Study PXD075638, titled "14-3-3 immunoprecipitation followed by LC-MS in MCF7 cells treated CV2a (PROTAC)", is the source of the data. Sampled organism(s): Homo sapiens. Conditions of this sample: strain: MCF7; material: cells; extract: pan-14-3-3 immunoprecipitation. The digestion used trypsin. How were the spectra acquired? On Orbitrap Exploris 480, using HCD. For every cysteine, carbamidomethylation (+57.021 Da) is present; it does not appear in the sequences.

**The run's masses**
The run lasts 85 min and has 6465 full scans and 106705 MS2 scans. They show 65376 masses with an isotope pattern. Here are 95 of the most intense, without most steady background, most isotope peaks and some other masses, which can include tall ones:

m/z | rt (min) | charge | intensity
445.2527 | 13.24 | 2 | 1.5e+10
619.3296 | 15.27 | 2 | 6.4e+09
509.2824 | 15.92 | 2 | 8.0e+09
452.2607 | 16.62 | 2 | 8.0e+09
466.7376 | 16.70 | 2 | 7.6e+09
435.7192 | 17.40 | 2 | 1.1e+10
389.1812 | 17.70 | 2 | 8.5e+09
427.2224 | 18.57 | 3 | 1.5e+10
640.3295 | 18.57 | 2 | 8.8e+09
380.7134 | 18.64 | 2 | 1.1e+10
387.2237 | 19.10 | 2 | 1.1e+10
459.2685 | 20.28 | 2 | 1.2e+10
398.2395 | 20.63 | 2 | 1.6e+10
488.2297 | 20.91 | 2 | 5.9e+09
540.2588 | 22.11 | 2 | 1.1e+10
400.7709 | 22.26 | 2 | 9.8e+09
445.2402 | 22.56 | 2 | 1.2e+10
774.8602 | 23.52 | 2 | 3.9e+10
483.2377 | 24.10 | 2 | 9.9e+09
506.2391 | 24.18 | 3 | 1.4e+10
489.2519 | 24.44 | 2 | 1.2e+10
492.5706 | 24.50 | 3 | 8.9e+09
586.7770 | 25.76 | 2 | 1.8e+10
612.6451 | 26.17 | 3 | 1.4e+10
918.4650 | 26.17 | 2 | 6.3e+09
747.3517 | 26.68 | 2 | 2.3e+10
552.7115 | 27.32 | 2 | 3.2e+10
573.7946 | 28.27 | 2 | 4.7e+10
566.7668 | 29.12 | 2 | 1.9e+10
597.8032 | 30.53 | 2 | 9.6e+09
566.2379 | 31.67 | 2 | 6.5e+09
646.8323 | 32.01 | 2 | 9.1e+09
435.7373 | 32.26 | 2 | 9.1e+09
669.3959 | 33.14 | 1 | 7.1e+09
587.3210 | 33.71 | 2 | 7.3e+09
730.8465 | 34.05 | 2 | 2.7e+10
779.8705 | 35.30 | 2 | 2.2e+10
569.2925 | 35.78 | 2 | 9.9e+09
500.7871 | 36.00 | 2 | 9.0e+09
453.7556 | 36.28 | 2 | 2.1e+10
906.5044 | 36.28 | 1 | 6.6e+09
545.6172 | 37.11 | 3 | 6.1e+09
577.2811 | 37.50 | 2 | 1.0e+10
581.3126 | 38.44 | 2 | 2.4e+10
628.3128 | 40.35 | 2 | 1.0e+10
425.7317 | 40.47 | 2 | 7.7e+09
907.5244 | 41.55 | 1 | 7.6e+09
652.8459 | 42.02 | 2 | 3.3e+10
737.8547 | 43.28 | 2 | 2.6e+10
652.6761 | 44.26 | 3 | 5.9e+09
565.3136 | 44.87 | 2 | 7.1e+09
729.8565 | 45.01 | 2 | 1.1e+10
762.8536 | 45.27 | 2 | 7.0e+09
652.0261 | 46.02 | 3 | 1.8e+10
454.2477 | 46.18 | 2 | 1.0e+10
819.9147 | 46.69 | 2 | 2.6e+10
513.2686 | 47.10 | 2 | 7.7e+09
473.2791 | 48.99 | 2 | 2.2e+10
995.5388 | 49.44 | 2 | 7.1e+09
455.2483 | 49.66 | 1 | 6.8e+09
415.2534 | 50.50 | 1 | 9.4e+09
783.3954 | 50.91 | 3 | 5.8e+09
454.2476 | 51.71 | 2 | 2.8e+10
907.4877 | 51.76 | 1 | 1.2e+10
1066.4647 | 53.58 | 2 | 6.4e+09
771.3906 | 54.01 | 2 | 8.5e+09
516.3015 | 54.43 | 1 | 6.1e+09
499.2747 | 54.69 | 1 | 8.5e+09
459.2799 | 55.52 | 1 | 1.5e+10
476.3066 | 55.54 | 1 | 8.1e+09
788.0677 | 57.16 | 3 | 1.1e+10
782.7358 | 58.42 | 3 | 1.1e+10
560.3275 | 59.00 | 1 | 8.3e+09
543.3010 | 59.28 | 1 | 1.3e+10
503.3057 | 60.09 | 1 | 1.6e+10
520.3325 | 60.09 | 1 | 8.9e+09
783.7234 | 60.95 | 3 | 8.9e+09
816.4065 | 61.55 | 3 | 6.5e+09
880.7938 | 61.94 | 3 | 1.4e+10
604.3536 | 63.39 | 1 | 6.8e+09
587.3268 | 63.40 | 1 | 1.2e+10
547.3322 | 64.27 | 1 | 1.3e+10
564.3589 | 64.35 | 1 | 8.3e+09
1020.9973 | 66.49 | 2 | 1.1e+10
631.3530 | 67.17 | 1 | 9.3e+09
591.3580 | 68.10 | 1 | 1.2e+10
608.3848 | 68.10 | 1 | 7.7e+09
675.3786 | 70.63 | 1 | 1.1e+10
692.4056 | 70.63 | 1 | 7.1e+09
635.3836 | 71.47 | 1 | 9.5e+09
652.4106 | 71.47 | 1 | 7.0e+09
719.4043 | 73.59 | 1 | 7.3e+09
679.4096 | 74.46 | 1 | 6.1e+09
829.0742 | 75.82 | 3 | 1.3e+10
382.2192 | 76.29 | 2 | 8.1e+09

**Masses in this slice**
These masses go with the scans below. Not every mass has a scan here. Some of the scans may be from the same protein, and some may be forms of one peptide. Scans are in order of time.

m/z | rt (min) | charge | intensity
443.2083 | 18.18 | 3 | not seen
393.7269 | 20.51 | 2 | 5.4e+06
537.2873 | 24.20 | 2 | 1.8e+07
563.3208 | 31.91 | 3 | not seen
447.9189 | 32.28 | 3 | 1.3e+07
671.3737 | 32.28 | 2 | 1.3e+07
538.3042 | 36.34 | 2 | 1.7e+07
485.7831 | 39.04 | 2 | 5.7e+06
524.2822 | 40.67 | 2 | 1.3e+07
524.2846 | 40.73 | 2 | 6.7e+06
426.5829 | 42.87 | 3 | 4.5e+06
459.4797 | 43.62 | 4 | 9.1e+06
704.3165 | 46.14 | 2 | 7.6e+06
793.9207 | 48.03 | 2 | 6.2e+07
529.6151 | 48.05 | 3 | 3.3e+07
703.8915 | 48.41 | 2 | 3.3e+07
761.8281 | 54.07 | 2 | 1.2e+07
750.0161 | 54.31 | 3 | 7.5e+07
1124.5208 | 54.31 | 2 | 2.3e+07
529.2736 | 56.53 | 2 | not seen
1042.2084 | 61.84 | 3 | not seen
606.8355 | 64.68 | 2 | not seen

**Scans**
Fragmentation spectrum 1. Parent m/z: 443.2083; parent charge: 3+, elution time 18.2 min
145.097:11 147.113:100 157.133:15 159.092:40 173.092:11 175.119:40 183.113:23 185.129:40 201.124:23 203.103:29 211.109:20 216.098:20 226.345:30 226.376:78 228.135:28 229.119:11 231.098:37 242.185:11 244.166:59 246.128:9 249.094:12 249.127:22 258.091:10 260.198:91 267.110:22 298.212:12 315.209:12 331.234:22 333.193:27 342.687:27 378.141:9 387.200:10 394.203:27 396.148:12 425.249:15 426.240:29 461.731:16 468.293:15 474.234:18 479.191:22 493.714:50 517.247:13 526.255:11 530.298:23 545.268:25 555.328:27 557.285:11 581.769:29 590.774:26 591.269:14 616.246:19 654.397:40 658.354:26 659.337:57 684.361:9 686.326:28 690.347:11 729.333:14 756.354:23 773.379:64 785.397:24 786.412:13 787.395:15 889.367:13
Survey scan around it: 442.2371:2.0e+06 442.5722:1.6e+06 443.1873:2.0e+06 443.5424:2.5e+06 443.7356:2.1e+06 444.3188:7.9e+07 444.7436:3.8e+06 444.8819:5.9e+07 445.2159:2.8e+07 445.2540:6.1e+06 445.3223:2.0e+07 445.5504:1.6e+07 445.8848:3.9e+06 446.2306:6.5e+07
Candidate: FEEHVESHWK (confidence 99%)
Labelled peaks: 147.113 [y1] | 333.193 [y2] | 557.285 [y4] | 686.326 [y5] | 785.397 [y6] | 461.731 [y7^2] | 526.255 [y8^2] | 590.774 [y9^2] | 517.247 [y8-H2O^2] | 581.769 [y9-H2O^2] | 249.127 [a2] | 159.092 [Imm-W]

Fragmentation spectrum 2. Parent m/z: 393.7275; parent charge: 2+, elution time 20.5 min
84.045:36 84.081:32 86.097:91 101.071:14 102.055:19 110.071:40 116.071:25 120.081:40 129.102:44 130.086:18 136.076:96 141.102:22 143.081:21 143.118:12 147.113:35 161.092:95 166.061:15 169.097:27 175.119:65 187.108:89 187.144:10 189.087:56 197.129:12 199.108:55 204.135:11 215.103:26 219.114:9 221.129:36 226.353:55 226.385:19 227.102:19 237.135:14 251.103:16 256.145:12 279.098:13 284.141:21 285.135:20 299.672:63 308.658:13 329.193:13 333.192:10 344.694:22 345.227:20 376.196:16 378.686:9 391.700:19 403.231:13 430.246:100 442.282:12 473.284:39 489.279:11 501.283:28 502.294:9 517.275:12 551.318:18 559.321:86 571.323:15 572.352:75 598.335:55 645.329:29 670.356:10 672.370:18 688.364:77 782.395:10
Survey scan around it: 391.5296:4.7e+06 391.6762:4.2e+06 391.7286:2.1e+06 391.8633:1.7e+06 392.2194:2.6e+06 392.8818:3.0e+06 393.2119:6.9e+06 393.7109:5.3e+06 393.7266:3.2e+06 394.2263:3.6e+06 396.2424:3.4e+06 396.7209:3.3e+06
Candidate: DVVQAVR (confidence 90%)
Labelled peaks: 175.119 [y1] | 345.227 [y3] | 473.284 [y4] | 572.352 [y5] | 215.103 [b2] | 187.108 [a2] | 84.045 [Imm-Q-NH3] | 101.071 [Imm-Q]

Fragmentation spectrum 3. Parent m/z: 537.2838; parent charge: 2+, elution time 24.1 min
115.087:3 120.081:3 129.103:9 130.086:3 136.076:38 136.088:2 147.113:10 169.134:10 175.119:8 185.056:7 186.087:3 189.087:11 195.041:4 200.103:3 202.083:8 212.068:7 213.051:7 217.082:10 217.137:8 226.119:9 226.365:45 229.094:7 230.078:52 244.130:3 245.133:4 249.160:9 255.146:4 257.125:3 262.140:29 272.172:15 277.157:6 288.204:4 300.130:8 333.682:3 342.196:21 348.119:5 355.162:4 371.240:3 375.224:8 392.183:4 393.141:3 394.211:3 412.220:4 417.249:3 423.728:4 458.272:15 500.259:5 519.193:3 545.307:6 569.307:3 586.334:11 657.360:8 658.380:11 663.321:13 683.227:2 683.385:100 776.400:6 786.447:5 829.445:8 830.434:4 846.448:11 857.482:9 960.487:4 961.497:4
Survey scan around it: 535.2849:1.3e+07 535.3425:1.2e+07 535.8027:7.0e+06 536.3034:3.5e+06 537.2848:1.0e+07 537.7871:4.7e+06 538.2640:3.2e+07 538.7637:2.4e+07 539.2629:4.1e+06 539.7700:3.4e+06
Candidate: SEAQLQEIR (confidence 90%)
Labelled peaks: 175.119 [y1] | 288.204 [y2] | 417.249 [y3] | 545.307 [y4] | 658.380 [y5] | 786.447 [y6] | 857.482 [y7] | 217.082 [b2] | 189.087 [a2]

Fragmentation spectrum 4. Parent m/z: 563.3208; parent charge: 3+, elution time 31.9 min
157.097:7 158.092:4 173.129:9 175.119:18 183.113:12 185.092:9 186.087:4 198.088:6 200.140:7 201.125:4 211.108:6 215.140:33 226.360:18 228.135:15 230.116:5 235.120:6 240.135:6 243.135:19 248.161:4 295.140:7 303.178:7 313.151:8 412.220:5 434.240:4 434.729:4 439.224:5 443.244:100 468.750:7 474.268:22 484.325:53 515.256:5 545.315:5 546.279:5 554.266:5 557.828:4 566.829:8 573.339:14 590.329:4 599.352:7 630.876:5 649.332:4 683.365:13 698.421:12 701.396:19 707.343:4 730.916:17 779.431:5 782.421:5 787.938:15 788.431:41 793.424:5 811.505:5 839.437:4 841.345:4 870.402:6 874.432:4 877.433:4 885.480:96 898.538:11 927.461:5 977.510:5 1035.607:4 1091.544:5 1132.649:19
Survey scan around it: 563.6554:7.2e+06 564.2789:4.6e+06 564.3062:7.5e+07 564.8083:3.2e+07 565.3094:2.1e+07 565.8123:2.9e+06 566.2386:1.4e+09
Candidate: LNAEKPHSIVDPLVR (confidence 99%)
Labelled peaks: 175.119 [y1] | 484.325 [y4] | 599.352 [y5] | 698.421 [y6] | 811.505 [y7] | 898.538 [y8] | 1132.649 [y10] | 566.829 [y10^2] | 630.876 [y11^2] | 730.916 [y13^2] | 787.938 [y14^2] | 228.135 [b2] | 158.092 [y1-NH3] | 557.828 [y10-H2O^2] | 779.431 [y14-NH3^2] | 211.108 [b2-NH3] | 200.140 [a2] | 649.332 [internal PHSIVD]

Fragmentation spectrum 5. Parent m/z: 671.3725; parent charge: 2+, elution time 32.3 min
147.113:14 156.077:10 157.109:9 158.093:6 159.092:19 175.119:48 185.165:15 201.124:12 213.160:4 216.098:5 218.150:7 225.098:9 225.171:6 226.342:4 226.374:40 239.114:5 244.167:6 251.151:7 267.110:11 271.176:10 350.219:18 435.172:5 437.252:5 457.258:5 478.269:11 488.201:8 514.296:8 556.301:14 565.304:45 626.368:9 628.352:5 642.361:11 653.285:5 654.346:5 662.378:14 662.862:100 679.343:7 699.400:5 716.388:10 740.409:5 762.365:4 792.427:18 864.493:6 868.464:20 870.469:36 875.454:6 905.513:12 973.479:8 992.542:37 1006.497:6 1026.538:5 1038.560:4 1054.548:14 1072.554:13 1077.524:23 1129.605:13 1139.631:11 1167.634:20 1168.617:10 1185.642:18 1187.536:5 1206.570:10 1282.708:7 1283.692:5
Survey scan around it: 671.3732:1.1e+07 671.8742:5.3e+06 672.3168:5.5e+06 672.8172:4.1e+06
Candidate: RLVQENQWLR (confidence 99%)
Labelled peaks: 175.119 [y1] | 716.388 [y5] | 973.479 [y7] | 1072.554 [y8] | 1185.642 [y9] | 626.368 [b5] | 740.409 [b6] | 868.464 [b7] | 1054.548 [b8] | 1167.634 [b9] | 157.109 [y1-H2O] | 158.093 [y1-NH3] | 271.176 [y2-NH3] | 457.258 [y3-NH3] | 1168.617 [y9-NH3] | 1139.631 [a9] | 662.378 [precursor-H2O^2] | 662.862 [precursor-NH3^2] | 159.092 [Imm-W]
Another precursor seems to contribute: HEAMITDLEER, charge 2, m/z 672.32; its peaks: 267.110 [b2] | 762.365 [y6] | 875.454 [y7] | 1006.497 [y8] | 1077.524 [y9] | 1206.570 [y10]

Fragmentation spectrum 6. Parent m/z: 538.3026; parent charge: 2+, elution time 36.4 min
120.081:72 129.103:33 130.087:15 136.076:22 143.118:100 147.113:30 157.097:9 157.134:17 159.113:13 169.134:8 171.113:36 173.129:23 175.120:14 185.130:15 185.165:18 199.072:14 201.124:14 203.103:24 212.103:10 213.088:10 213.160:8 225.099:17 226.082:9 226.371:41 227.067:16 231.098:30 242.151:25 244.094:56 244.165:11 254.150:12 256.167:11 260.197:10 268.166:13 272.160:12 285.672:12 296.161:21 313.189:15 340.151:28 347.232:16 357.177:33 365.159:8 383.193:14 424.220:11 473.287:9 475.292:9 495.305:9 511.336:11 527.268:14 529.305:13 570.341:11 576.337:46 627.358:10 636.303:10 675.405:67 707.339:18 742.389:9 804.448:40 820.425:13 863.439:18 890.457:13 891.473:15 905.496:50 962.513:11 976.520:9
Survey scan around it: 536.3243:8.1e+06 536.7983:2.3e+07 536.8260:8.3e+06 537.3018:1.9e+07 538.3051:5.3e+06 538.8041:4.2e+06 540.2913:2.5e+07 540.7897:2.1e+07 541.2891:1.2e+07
Candidate: GLTEVTQSLK (confidence 99%)
Labelled peaks: 147.113 [y1] | 260.197 [y2] | 347.232 [y3] | 475.292 [y4] | 576.337 [y5] | 675.405 [y6] | 804.448 [y7] | 905.496 [y8] | 171.113 [b2] | 272.160 [b3] | 129.103 [y1-H2O] | 130.087 [y1-NH3] | 254.150 [b3-H2O] | 383.193 [b4-H2O] | 143.118 [a2] | 244.165 [a3] | 529.305 [precursor-H2O^2]

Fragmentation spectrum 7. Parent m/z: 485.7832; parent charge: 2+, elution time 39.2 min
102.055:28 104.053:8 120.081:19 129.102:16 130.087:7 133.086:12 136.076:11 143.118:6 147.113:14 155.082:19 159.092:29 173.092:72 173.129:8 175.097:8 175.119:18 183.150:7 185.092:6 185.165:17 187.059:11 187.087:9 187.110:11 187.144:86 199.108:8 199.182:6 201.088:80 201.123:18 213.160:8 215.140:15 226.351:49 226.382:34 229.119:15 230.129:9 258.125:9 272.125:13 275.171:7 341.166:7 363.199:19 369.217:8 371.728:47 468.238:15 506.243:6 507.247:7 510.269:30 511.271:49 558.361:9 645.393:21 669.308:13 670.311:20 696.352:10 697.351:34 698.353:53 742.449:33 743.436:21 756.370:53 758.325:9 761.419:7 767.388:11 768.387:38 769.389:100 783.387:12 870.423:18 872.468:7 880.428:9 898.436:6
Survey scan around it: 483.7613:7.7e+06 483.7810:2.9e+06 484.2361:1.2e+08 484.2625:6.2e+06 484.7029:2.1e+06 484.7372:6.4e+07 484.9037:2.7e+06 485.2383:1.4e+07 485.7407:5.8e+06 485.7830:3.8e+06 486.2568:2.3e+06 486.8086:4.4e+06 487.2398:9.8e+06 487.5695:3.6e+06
Candidate: IDPSALVQK (confidence 90%)
Labelled peaks: 147.113 [y1] | 275.171 [y2] | 558.361 [y5] | 645.393 [y6] | 742.449 [y7] | 371.728 [y7^2] | 229.119 [b2] | 129.102 [y1-H2O] | 130.087 [y1-NH3] | 201.123 [a2]

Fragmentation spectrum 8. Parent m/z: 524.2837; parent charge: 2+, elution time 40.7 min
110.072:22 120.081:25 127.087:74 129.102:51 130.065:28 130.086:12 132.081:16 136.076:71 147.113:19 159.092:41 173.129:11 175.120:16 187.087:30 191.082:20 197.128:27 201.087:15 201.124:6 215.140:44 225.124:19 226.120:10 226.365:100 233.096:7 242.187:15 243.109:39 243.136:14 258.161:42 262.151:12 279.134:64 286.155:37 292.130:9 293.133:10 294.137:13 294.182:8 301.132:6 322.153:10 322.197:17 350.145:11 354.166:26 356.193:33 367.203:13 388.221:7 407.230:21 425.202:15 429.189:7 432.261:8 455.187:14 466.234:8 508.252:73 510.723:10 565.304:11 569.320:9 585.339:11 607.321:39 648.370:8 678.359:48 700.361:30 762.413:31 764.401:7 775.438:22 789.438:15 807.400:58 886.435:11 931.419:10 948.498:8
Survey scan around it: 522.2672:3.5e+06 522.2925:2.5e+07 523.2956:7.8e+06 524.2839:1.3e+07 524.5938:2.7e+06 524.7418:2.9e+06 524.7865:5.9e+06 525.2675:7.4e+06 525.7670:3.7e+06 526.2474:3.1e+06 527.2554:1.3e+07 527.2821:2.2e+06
Candidate: VWNQIKPY (confidence 75%); or anything else (confidence 25%)
Labelled peaks: 279.134 [y2] | 407.230 [y3] | 648.370 [y5] | 762.413 [y6] | 948.498 [y7] | 286.155 [b2] | 466.234 [y7-NH3^2] | 258.161 [a2] | 356.193 [internal NQI] | 429.189 [internal WNQ] | 136.076 [Imm-Y] | 159.092 [Imm-W]

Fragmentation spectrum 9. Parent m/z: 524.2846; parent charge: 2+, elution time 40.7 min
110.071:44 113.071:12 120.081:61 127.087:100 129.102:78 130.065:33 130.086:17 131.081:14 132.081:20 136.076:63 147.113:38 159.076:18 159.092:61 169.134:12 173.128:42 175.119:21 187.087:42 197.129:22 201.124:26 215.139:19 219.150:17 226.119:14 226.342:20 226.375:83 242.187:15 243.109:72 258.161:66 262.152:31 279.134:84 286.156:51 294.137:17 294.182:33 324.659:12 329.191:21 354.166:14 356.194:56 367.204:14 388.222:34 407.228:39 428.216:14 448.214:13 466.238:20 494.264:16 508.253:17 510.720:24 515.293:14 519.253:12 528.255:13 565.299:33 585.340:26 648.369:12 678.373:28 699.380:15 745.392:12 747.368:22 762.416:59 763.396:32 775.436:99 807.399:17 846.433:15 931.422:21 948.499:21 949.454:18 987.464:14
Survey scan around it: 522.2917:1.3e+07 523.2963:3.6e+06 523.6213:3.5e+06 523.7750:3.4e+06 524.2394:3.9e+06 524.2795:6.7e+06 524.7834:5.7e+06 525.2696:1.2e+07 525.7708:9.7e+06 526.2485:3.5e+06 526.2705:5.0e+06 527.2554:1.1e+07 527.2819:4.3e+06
Candidate: VWNQIKPY (confidence 99%)
Labelled peaks: 279.134 [y2] | 407.228 [y3] | 648.369 [y5] | 762.416 [y6] | 948.499 [y7] | 286.156 [b2] | 528.255 [b4] | 745.392 [y6-NH3] | 466.238 [y7-NH3^2] | 258.161 [a2] | 356.194 [internal NQI] | 136.076 [Imm-Y] | 159.092 [Imm-W]

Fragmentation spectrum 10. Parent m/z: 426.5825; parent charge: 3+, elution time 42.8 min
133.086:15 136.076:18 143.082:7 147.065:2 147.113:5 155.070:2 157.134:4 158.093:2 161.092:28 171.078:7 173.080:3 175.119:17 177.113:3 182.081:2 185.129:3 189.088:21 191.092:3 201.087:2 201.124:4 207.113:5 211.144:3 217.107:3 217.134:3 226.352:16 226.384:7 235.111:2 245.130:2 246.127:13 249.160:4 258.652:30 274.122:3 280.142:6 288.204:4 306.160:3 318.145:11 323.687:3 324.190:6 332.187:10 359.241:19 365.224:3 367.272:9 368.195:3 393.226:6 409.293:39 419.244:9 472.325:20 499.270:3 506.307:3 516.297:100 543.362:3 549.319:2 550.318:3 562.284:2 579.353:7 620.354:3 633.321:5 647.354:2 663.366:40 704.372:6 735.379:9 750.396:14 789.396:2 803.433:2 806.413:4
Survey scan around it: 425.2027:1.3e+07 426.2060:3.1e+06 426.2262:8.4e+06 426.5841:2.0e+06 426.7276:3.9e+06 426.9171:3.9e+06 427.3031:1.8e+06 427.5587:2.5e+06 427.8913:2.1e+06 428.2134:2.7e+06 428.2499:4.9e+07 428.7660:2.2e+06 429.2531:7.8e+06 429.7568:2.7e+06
Candidate: AAHLLNDALAIR (confidence 99%)
Labelled peaks: 175.119 [y1] | 288.204 [y2] | 359.241 [y3] | 472.325 [y4] | 543.362 [y5] | 143.082 [b2] | 280.142 [b3] | 393.226 [b4] | 506.307 [b5] | 620.354 [b6] | 735.379 [b7] | 368.195 [b7^2] | 806.413 [b8] | 158.093 [y1-NH3] | 789.396 [b8-NH3]

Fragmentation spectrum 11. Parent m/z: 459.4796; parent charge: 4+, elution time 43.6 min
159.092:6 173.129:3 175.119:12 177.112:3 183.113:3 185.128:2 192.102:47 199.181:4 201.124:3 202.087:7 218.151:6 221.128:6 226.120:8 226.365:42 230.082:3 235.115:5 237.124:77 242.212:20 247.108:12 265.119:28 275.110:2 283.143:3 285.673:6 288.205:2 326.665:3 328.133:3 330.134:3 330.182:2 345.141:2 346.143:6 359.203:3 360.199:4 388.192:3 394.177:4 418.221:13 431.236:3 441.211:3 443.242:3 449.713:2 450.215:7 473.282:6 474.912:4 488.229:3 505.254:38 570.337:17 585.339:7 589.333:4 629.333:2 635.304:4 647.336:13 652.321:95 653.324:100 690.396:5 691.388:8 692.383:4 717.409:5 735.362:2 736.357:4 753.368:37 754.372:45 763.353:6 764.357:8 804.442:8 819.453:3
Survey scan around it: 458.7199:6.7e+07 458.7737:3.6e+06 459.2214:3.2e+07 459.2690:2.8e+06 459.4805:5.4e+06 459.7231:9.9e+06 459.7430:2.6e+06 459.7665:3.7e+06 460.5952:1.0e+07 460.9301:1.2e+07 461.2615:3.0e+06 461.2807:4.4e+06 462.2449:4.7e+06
Candidate: none found

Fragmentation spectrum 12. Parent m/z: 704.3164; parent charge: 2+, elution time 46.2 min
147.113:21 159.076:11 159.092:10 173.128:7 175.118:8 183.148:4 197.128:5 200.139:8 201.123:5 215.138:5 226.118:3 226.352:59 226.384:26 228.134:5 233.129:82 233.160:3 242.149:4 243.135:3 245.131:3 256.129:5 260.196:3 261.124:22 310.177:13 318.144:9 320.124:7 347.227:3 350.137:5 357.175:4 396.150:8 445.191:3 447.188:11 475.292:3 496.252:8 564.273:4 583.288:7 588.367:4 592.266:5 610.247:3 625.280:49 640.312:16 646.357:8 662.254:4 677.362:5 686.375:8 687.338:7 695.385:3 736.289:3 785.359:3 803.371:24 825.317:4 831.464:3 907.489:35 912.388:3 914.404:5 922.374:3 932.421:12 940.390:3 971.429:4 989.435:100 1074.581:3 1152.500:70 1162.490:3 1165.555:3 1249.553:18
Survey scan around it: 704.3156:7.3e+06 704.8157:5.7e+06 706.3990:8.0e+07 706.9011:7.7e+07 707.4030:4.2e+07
Candidate: SAPYGEYGSWYK (confidence 99%)
Labelled peaks: 147.113 [y1] | 310.177 [y2] | 496.252 [y3] | 583.288 [y4] | 640.312 [y5] | 803.371 [y6] | 932.421 [y7] | 989.435 [y8] | 1152.500 [y9] | 1249.553 [y10] | 625.280 [y10^2] | 159.076 [b2] | 256.129 [b3] | 785.359 [y6-H2O] | 914.404 [y7-H2O] | 971.429 [y8-H2O] | 228.134 [a3] | 233.129 [internal PY-CO] | 261.124 [internal PY] | 318.144 [internal PYG] | 350.137 [internal YGE] | 447.188 [internal PYGE] | 610.247 [internal PYGEY] | 159.092 [Imm-W]

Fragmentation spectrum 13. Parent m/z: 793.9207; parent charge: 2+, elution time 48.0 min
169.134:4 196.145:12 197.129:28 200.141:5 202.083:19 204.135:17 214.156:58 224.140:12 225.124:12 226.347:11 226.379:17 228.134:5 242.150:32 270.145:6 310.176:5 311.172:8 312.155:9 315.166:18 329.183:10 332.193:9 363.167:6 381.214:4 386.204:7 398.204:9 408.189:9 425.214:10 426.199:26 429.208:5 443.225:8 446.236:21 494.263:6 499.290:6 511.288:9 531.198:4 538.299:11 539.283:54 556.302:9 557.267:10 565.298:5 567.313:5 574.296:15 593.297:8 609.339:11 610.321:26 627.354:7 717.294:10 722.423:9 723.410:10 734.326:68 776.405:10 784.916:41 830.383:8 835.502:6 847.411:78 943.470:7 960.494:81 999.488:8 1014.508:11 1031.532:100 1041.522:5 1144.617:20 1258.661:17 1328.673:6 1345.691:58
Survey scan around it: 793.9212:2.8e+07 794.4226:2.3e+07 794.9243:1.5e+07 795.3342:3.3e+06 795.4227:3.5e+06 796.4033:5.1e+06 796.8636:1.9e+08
Candidate: QLSNLALLCQNQGK (confidence 99%)
Labelled peaks: 204.135 [y2] | 332.193 [y3] | 446.236 [y4] | 574.296 [y5] | 734.326 [y6] | 847.411 [y7] | 960.494 [y8] | 1031.532 [y9] | 1144.617 [y10] | 1258.661 [y11] | 1345.691 [y12] | 242.150 [b2] | 329.183 [b3] | 443.225 [b4] | 315.166 [y3-NH3] | 429.208 [y4-NH3] | 557.267 [y5-NH3] | 717.294 [y6-NH3] | 830.383 [y7-NH3] | 943.470 [y8-NH3] | 1014.508 [y9-NH3] | 1328.673 [y12-NH3] | 224.140 [b2-H2O] | 225.124 [b2-NH3] | 311.172 [b3-H2O] | 312.155 [b3-NH3] | 425.214 [b4-H2O] | 426.199 [b4-NH3] | 538.299 [b5-H2O] | 539.283 [b5-NH3] | 609.339 [b6-H2O] | 610.321 [b6-NH3] | 722.423 [b7-H2O] | 723.410 [b7-NH3] | 835.502 [b8-H2O] | 214.156 [a2] | 784.916 [precursor-H2O^2] | 200.141 [internal NL-CO] | 202.083 [internal SN] | 228.134 [internal NL] | 386.204 [internal SNLA] | 531.198 [internal CQNQ]

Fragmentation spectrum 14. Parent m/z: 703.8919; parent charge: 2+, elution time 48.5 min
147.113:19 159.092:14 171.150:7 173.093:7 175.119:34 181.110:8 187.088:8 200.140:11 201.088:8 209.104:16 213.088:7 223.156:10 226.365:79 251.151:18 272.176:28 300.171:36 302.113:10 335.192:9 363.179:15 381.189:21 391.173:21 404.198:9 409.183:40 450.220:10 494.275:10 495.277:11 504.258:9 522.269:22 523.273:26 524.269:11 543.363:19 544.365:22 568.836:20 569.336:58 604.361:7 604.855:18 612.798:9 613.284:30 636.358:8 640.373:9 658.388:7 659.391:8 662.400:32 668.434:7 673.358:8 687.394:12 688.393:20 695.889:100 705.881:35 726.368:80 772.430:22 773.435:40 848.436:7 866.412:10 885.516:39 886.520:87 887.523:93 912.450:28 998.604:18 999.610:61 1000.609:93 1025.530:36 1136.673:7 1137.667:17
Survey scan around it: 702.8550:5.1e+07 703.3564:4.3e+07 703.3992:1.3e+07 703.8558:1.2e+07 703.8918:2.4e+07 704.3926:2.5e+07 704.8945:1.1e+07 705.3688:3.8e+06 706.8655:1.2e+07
Against scan 10, the neutral mass is about 129.04 Da heavier. The peaks in common include scan 10's y1 and y5. Moved by the same mass: that scan's b3 to 409.183 (b4 here), b4 to 522.269 (b5 here).
Candidate: EAAHLLNDALAIR (confidence 99%)
Labelled peaks: 175.119 [y1] | 543.363 [y5] | 658.388 [y6] | 772.430 [y7] | 885.516 [y8] | 998.604 [y9] | 201.088 [b2] | 409.183 [b4] | 522.269 [b5] | 640.373 [y6-H2O] | 391.173 [b4-H2O] | 504.258 [b5-H2O] | 173.093 [a2] | 381.189 [a4] | 494.275 [a5]

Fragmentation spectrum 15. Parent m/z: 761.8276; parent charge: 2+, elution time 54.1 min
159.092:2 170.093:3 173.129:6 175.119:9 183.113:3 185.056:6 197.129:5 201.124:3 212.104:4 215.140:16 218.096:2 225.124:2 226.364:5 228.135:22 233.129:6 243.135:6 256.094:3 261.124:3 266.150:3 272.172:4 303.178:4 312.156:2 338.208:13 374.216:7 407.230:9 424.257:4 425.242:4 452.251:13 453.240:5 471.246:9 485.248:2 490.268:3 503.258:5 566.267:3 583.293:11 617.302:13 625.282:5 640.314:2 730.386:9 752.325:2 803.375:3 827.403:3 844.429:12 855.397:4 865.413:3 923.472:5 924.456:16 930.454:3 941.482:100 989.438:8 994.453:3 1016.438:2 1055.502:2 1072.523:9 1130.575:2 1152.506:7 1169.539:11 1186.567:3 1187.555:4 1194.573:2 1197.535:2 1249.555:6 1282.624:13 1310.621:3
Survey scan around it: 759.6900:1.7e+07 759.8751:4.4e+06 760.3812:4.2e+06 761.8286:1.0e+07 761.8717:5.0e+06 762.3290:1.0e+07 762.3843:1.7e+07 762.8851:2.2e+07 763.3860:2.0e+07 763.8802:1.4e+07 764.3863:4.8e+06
Against scan 12, this peptide measures about 115.02 Da heavier. The peaks in common include scan 12's y4, y5, y6, y8, y9, y10 and y10^2.
Candidate: DSAPYGEYGSWYK (confidence 90%)
Labelled peaks: 583.293 [y4] | 640.314 [y5] | 803.375 [y6] | 989.438 [y8] | 1152.506 [y9] | 1249.555 [y10] | 625.282 [y10^2] | 566.267 [y4-NH3] | 185.056 [b2-H2O] | 256.094 [b3-H2O] | 159.092 [Imm-W]
Another precursor seems to contribute: TVQSLEIDLDSM(ox)R, charge 2, m/z 761.88; its peaks: 175.119 [y1] | 201.124 [b2] | 752.325 [y6] | 865.413 [y7] | 994.453 [y8] | 1194.573 [y10]

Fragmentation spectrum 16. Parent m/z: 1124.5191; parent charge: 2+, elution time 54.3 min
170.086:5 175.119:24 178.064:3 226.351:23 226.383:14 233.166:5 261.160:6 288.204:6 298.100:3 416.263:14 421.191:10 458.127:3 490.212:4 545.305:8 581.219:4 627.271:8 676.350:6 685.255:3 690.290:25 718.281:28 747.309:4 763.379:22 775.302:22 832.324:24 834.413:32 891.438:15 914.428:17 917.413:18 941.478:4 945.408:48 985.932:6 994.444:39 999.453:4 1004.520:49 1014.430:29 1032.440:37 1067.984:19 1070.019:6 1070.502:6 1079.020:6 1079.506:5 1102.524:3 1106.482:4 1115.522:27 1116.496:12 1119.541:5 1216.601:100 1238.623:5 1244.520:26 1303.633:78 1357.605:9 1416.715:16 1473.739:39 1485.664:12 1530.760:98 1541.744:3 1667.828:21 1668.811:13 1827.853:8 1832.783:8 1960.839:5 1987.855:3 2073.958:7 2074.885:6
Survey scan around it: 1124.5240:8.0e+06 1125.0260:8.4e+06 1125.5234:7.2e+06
Candidate: IFCCHGGLSPDLQSMEQIR (confidence 99%)
Labelled peaks: 175.119 [y1] | 288.204 [y2] | 416.263 [y3] | 545.305 [y4] | 676.350 [y5] | 763.379 [y6] | 891.438 [y7] | 1004.520 [y8] | 1119.541 [y9] | 1216.601 [y10] | 1303.633 [y11] | 1416.715 [y12] | 1473.739 [y13] | 1530.760 [y14] | 1667.828 [y15] | 834.413 [y15^2] | 1827.853 [y16] | 914.428 [y16^2] | 994.444 [y17^2] | 1067.984 [y18^2] | 261.160 [b2] | 421.191 [b3] | 581.219 [b4] | 718.281 [b5] | 775.302 [b6] | 832.324 [b7] | 945.408 [b8] | 1032.440 [b9] | 1244.520 [b11] | 1357.605 [b12] | 1485.664 [b13] | 1832.783 [b16] | 1960.839 [b17] | 1102.524 [y9-NH3] | 985.932 [y17-NH3^2] | 1014.430 [b9-H2O] | 233.166 [a2] | 690.290 [a5] | 747.309 [a6] | 917.413 [a8] | 1115.522 [precursor-H2O^2] | 298.100 [internal CH] | 458.127 [internal CCH]

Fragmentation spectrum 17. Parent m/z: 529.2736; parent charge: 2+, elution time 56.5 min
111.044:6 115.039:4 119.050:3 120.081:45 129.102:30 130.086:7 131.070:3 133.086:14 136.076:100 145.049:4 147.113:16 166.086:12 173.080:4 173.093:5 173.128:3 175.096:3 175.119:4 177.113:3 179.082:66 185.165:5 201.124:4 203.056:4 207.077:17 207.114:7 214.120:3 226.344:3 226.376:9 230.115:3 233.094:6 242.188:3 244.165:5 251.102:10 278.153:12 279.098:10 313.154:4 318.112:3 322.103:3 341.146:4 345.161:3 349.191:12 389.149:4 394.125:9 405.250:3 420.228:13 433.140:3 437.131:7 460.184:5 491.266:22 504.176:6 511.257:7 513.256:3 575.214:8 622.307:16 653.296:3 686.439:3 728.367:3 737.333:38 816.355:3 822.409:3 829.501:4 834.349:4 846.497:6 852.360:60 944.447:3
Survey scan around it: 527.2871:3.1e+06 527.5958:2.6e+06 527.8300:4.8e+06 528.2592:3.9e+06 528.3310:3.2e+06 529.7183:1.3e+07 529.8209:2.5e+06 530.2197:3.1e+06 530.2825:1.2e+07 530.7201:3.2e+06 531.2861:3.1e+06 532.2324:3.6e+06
Candidate: IKYPENFF (confidence 60%); or anything else (confidence 40%)
Labelled peaks: 166.086 [y1] | 313.154 [y2] | 653.296 [y5] | 816.355 [y6] | 944.447 [y7] | 242.188 [b2] | 405.250 [b3] | 728.367 [b6-NH3] | 341.146 [internal PEN] | 120.081 [Imm-F] | 136.076 [Imm-Y]

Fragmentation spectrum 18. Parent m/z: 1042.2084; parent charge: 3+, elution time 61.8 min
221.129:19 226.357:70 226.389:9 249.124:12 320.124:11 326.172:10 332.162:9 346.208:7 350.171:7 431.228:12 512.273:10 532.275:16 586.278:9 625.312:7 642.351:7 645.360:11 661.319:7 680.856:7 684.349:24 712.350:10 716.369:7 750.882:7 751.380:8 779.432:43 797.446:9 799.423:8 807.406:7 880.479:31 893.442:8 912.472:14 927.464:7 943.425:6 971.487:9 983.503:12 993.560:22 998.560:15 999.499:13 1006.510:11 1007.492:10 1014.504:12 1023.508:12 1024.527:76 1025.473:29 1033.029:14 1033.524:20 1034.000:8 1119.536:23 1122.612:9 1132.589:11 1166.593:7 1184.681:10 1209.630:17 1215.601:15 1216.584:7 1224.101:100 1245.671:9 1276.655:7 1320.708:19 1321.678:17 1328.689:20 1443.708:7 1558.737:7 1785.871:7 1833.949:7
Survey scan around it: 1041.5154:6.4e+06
Candidate: none found

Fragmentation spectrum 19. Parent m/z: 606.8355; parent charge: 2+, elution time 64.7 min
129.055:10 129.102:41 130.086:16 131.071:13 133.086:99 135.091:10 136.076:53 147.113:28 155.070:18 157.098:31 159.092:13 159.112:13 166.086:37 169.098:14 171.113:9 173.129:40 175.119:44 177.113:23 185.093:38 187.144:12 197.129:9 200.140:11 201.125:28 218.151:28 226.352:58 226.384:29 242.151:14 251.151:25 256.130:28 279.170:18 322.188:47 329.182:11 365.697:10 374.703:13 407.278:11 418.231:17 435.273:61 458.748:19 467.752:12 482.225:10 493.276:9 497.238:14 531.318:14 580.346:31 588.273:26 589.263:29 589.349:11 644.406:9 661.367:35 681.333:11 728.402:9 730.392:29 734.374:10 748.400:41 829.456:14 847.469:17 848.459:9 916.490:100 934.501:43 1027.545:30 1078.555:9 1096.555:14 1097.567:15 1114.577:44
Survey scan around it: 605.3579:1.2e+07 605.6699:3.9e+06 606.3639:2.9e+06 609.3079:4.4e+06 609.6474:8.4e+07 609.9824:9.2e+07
Candidate: IHALPESVSIF (confidence 99%)
Labelled peaks: 166.086 [y1] | 279.170 [y2] | 251.151 [b2] | 322.188 [b3] | 435.273 [b4] | 661.367 [b6] | 748.400 [b7] | 374.703 [b7^2] | 847.469 [b8] | 934.501 [b9] | 467.752 [b9^2] | 730.392 [b7-H2O] | 365.697 [b7-H2O^2] | 829.456 [b8-H2O] | 916.490 [b9-H2O] | 458.748 [b9-H2O^2] | 407.278 [a4]

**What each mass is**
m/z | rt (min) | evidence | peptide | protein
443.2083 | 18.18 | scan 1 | FEEHVESHWK | TAX1BP1
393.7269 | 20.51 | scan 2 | DVVQAVR | PLCD3
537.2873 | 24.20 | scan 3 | SEAQLQEIR | NUP214
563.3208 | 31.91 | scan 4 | LNAEKPHSIVDPLVR | PLCD3
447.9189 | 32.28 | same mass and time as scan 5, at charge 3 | RLVQENQWLR | KLC2
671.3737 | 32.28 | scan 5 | RLVQENQWLR | KLC2
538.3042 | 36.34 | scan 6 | GLTEVTQSLK | TAX1BP1
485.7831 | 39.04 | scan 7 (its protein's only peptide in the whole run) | IDPSALVQK | SLX9 (rests on one peptide)
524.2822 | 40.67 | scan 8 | VWNQIKPY (uncertain) | HEATR6, if the peptide is right
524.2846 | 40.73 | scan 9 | VWNQIKPY | HEATR6
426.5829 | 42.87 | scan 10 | AAHLLNDALAIR | KLC2
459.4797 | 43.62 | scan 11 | no label | -
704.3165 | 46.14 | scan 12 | SAPYGEYGSWYK | KLC2
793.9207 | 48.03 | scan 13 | QLSNLALLCQNQGK | KLC2
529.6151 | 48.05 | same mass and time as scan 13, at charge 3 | QLSNLALLCQNQGK | KLC2
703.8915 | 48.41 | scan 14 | EAAHLLNDALAIR | KLC2
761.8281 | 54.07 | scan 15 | DSAPYGEYGSWYK | KLC2
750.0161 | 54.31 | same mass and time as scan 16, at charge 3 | IFCCHGGLSPDLQSMEQIR | PPP1CA (or a close relative)
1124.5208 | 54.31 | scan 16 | IFCCHGGLSPDLQSMEQIR | PPP1CA (or a close relative)
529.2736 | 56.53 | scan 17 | IKYPENFF (uncertain) | PPP1CA (or a close relative), if the peptide is right
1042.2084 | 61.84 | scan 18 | no label | -
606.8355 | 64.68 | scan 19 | IHALPESVSIF | CDK17

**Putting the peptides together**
- Scans 1 and 6: 2 peptides of Tax1-binding protein 1 (TAX1BP1, Q86VP1). These scans cover residues 205-214 and 746-755 of its 789 residues.
- Scans 2 and 4: 2 peptides of 1-phosphatidylinositol 4,5-bisphosphate phosphodiesterase delta-3 (PLCD3, Q8N3E9). These scans cover residues 409-415 and 675-689 of its 789 residues.
- Scans 5, 10, 12, 13, 14 and 15: 6 peptides of Kinesin light chain 2 (KLC2, Q9H0B6). These scans cover residues 101-110, 258-270, 326-339 and 427-439 of its 622 residues.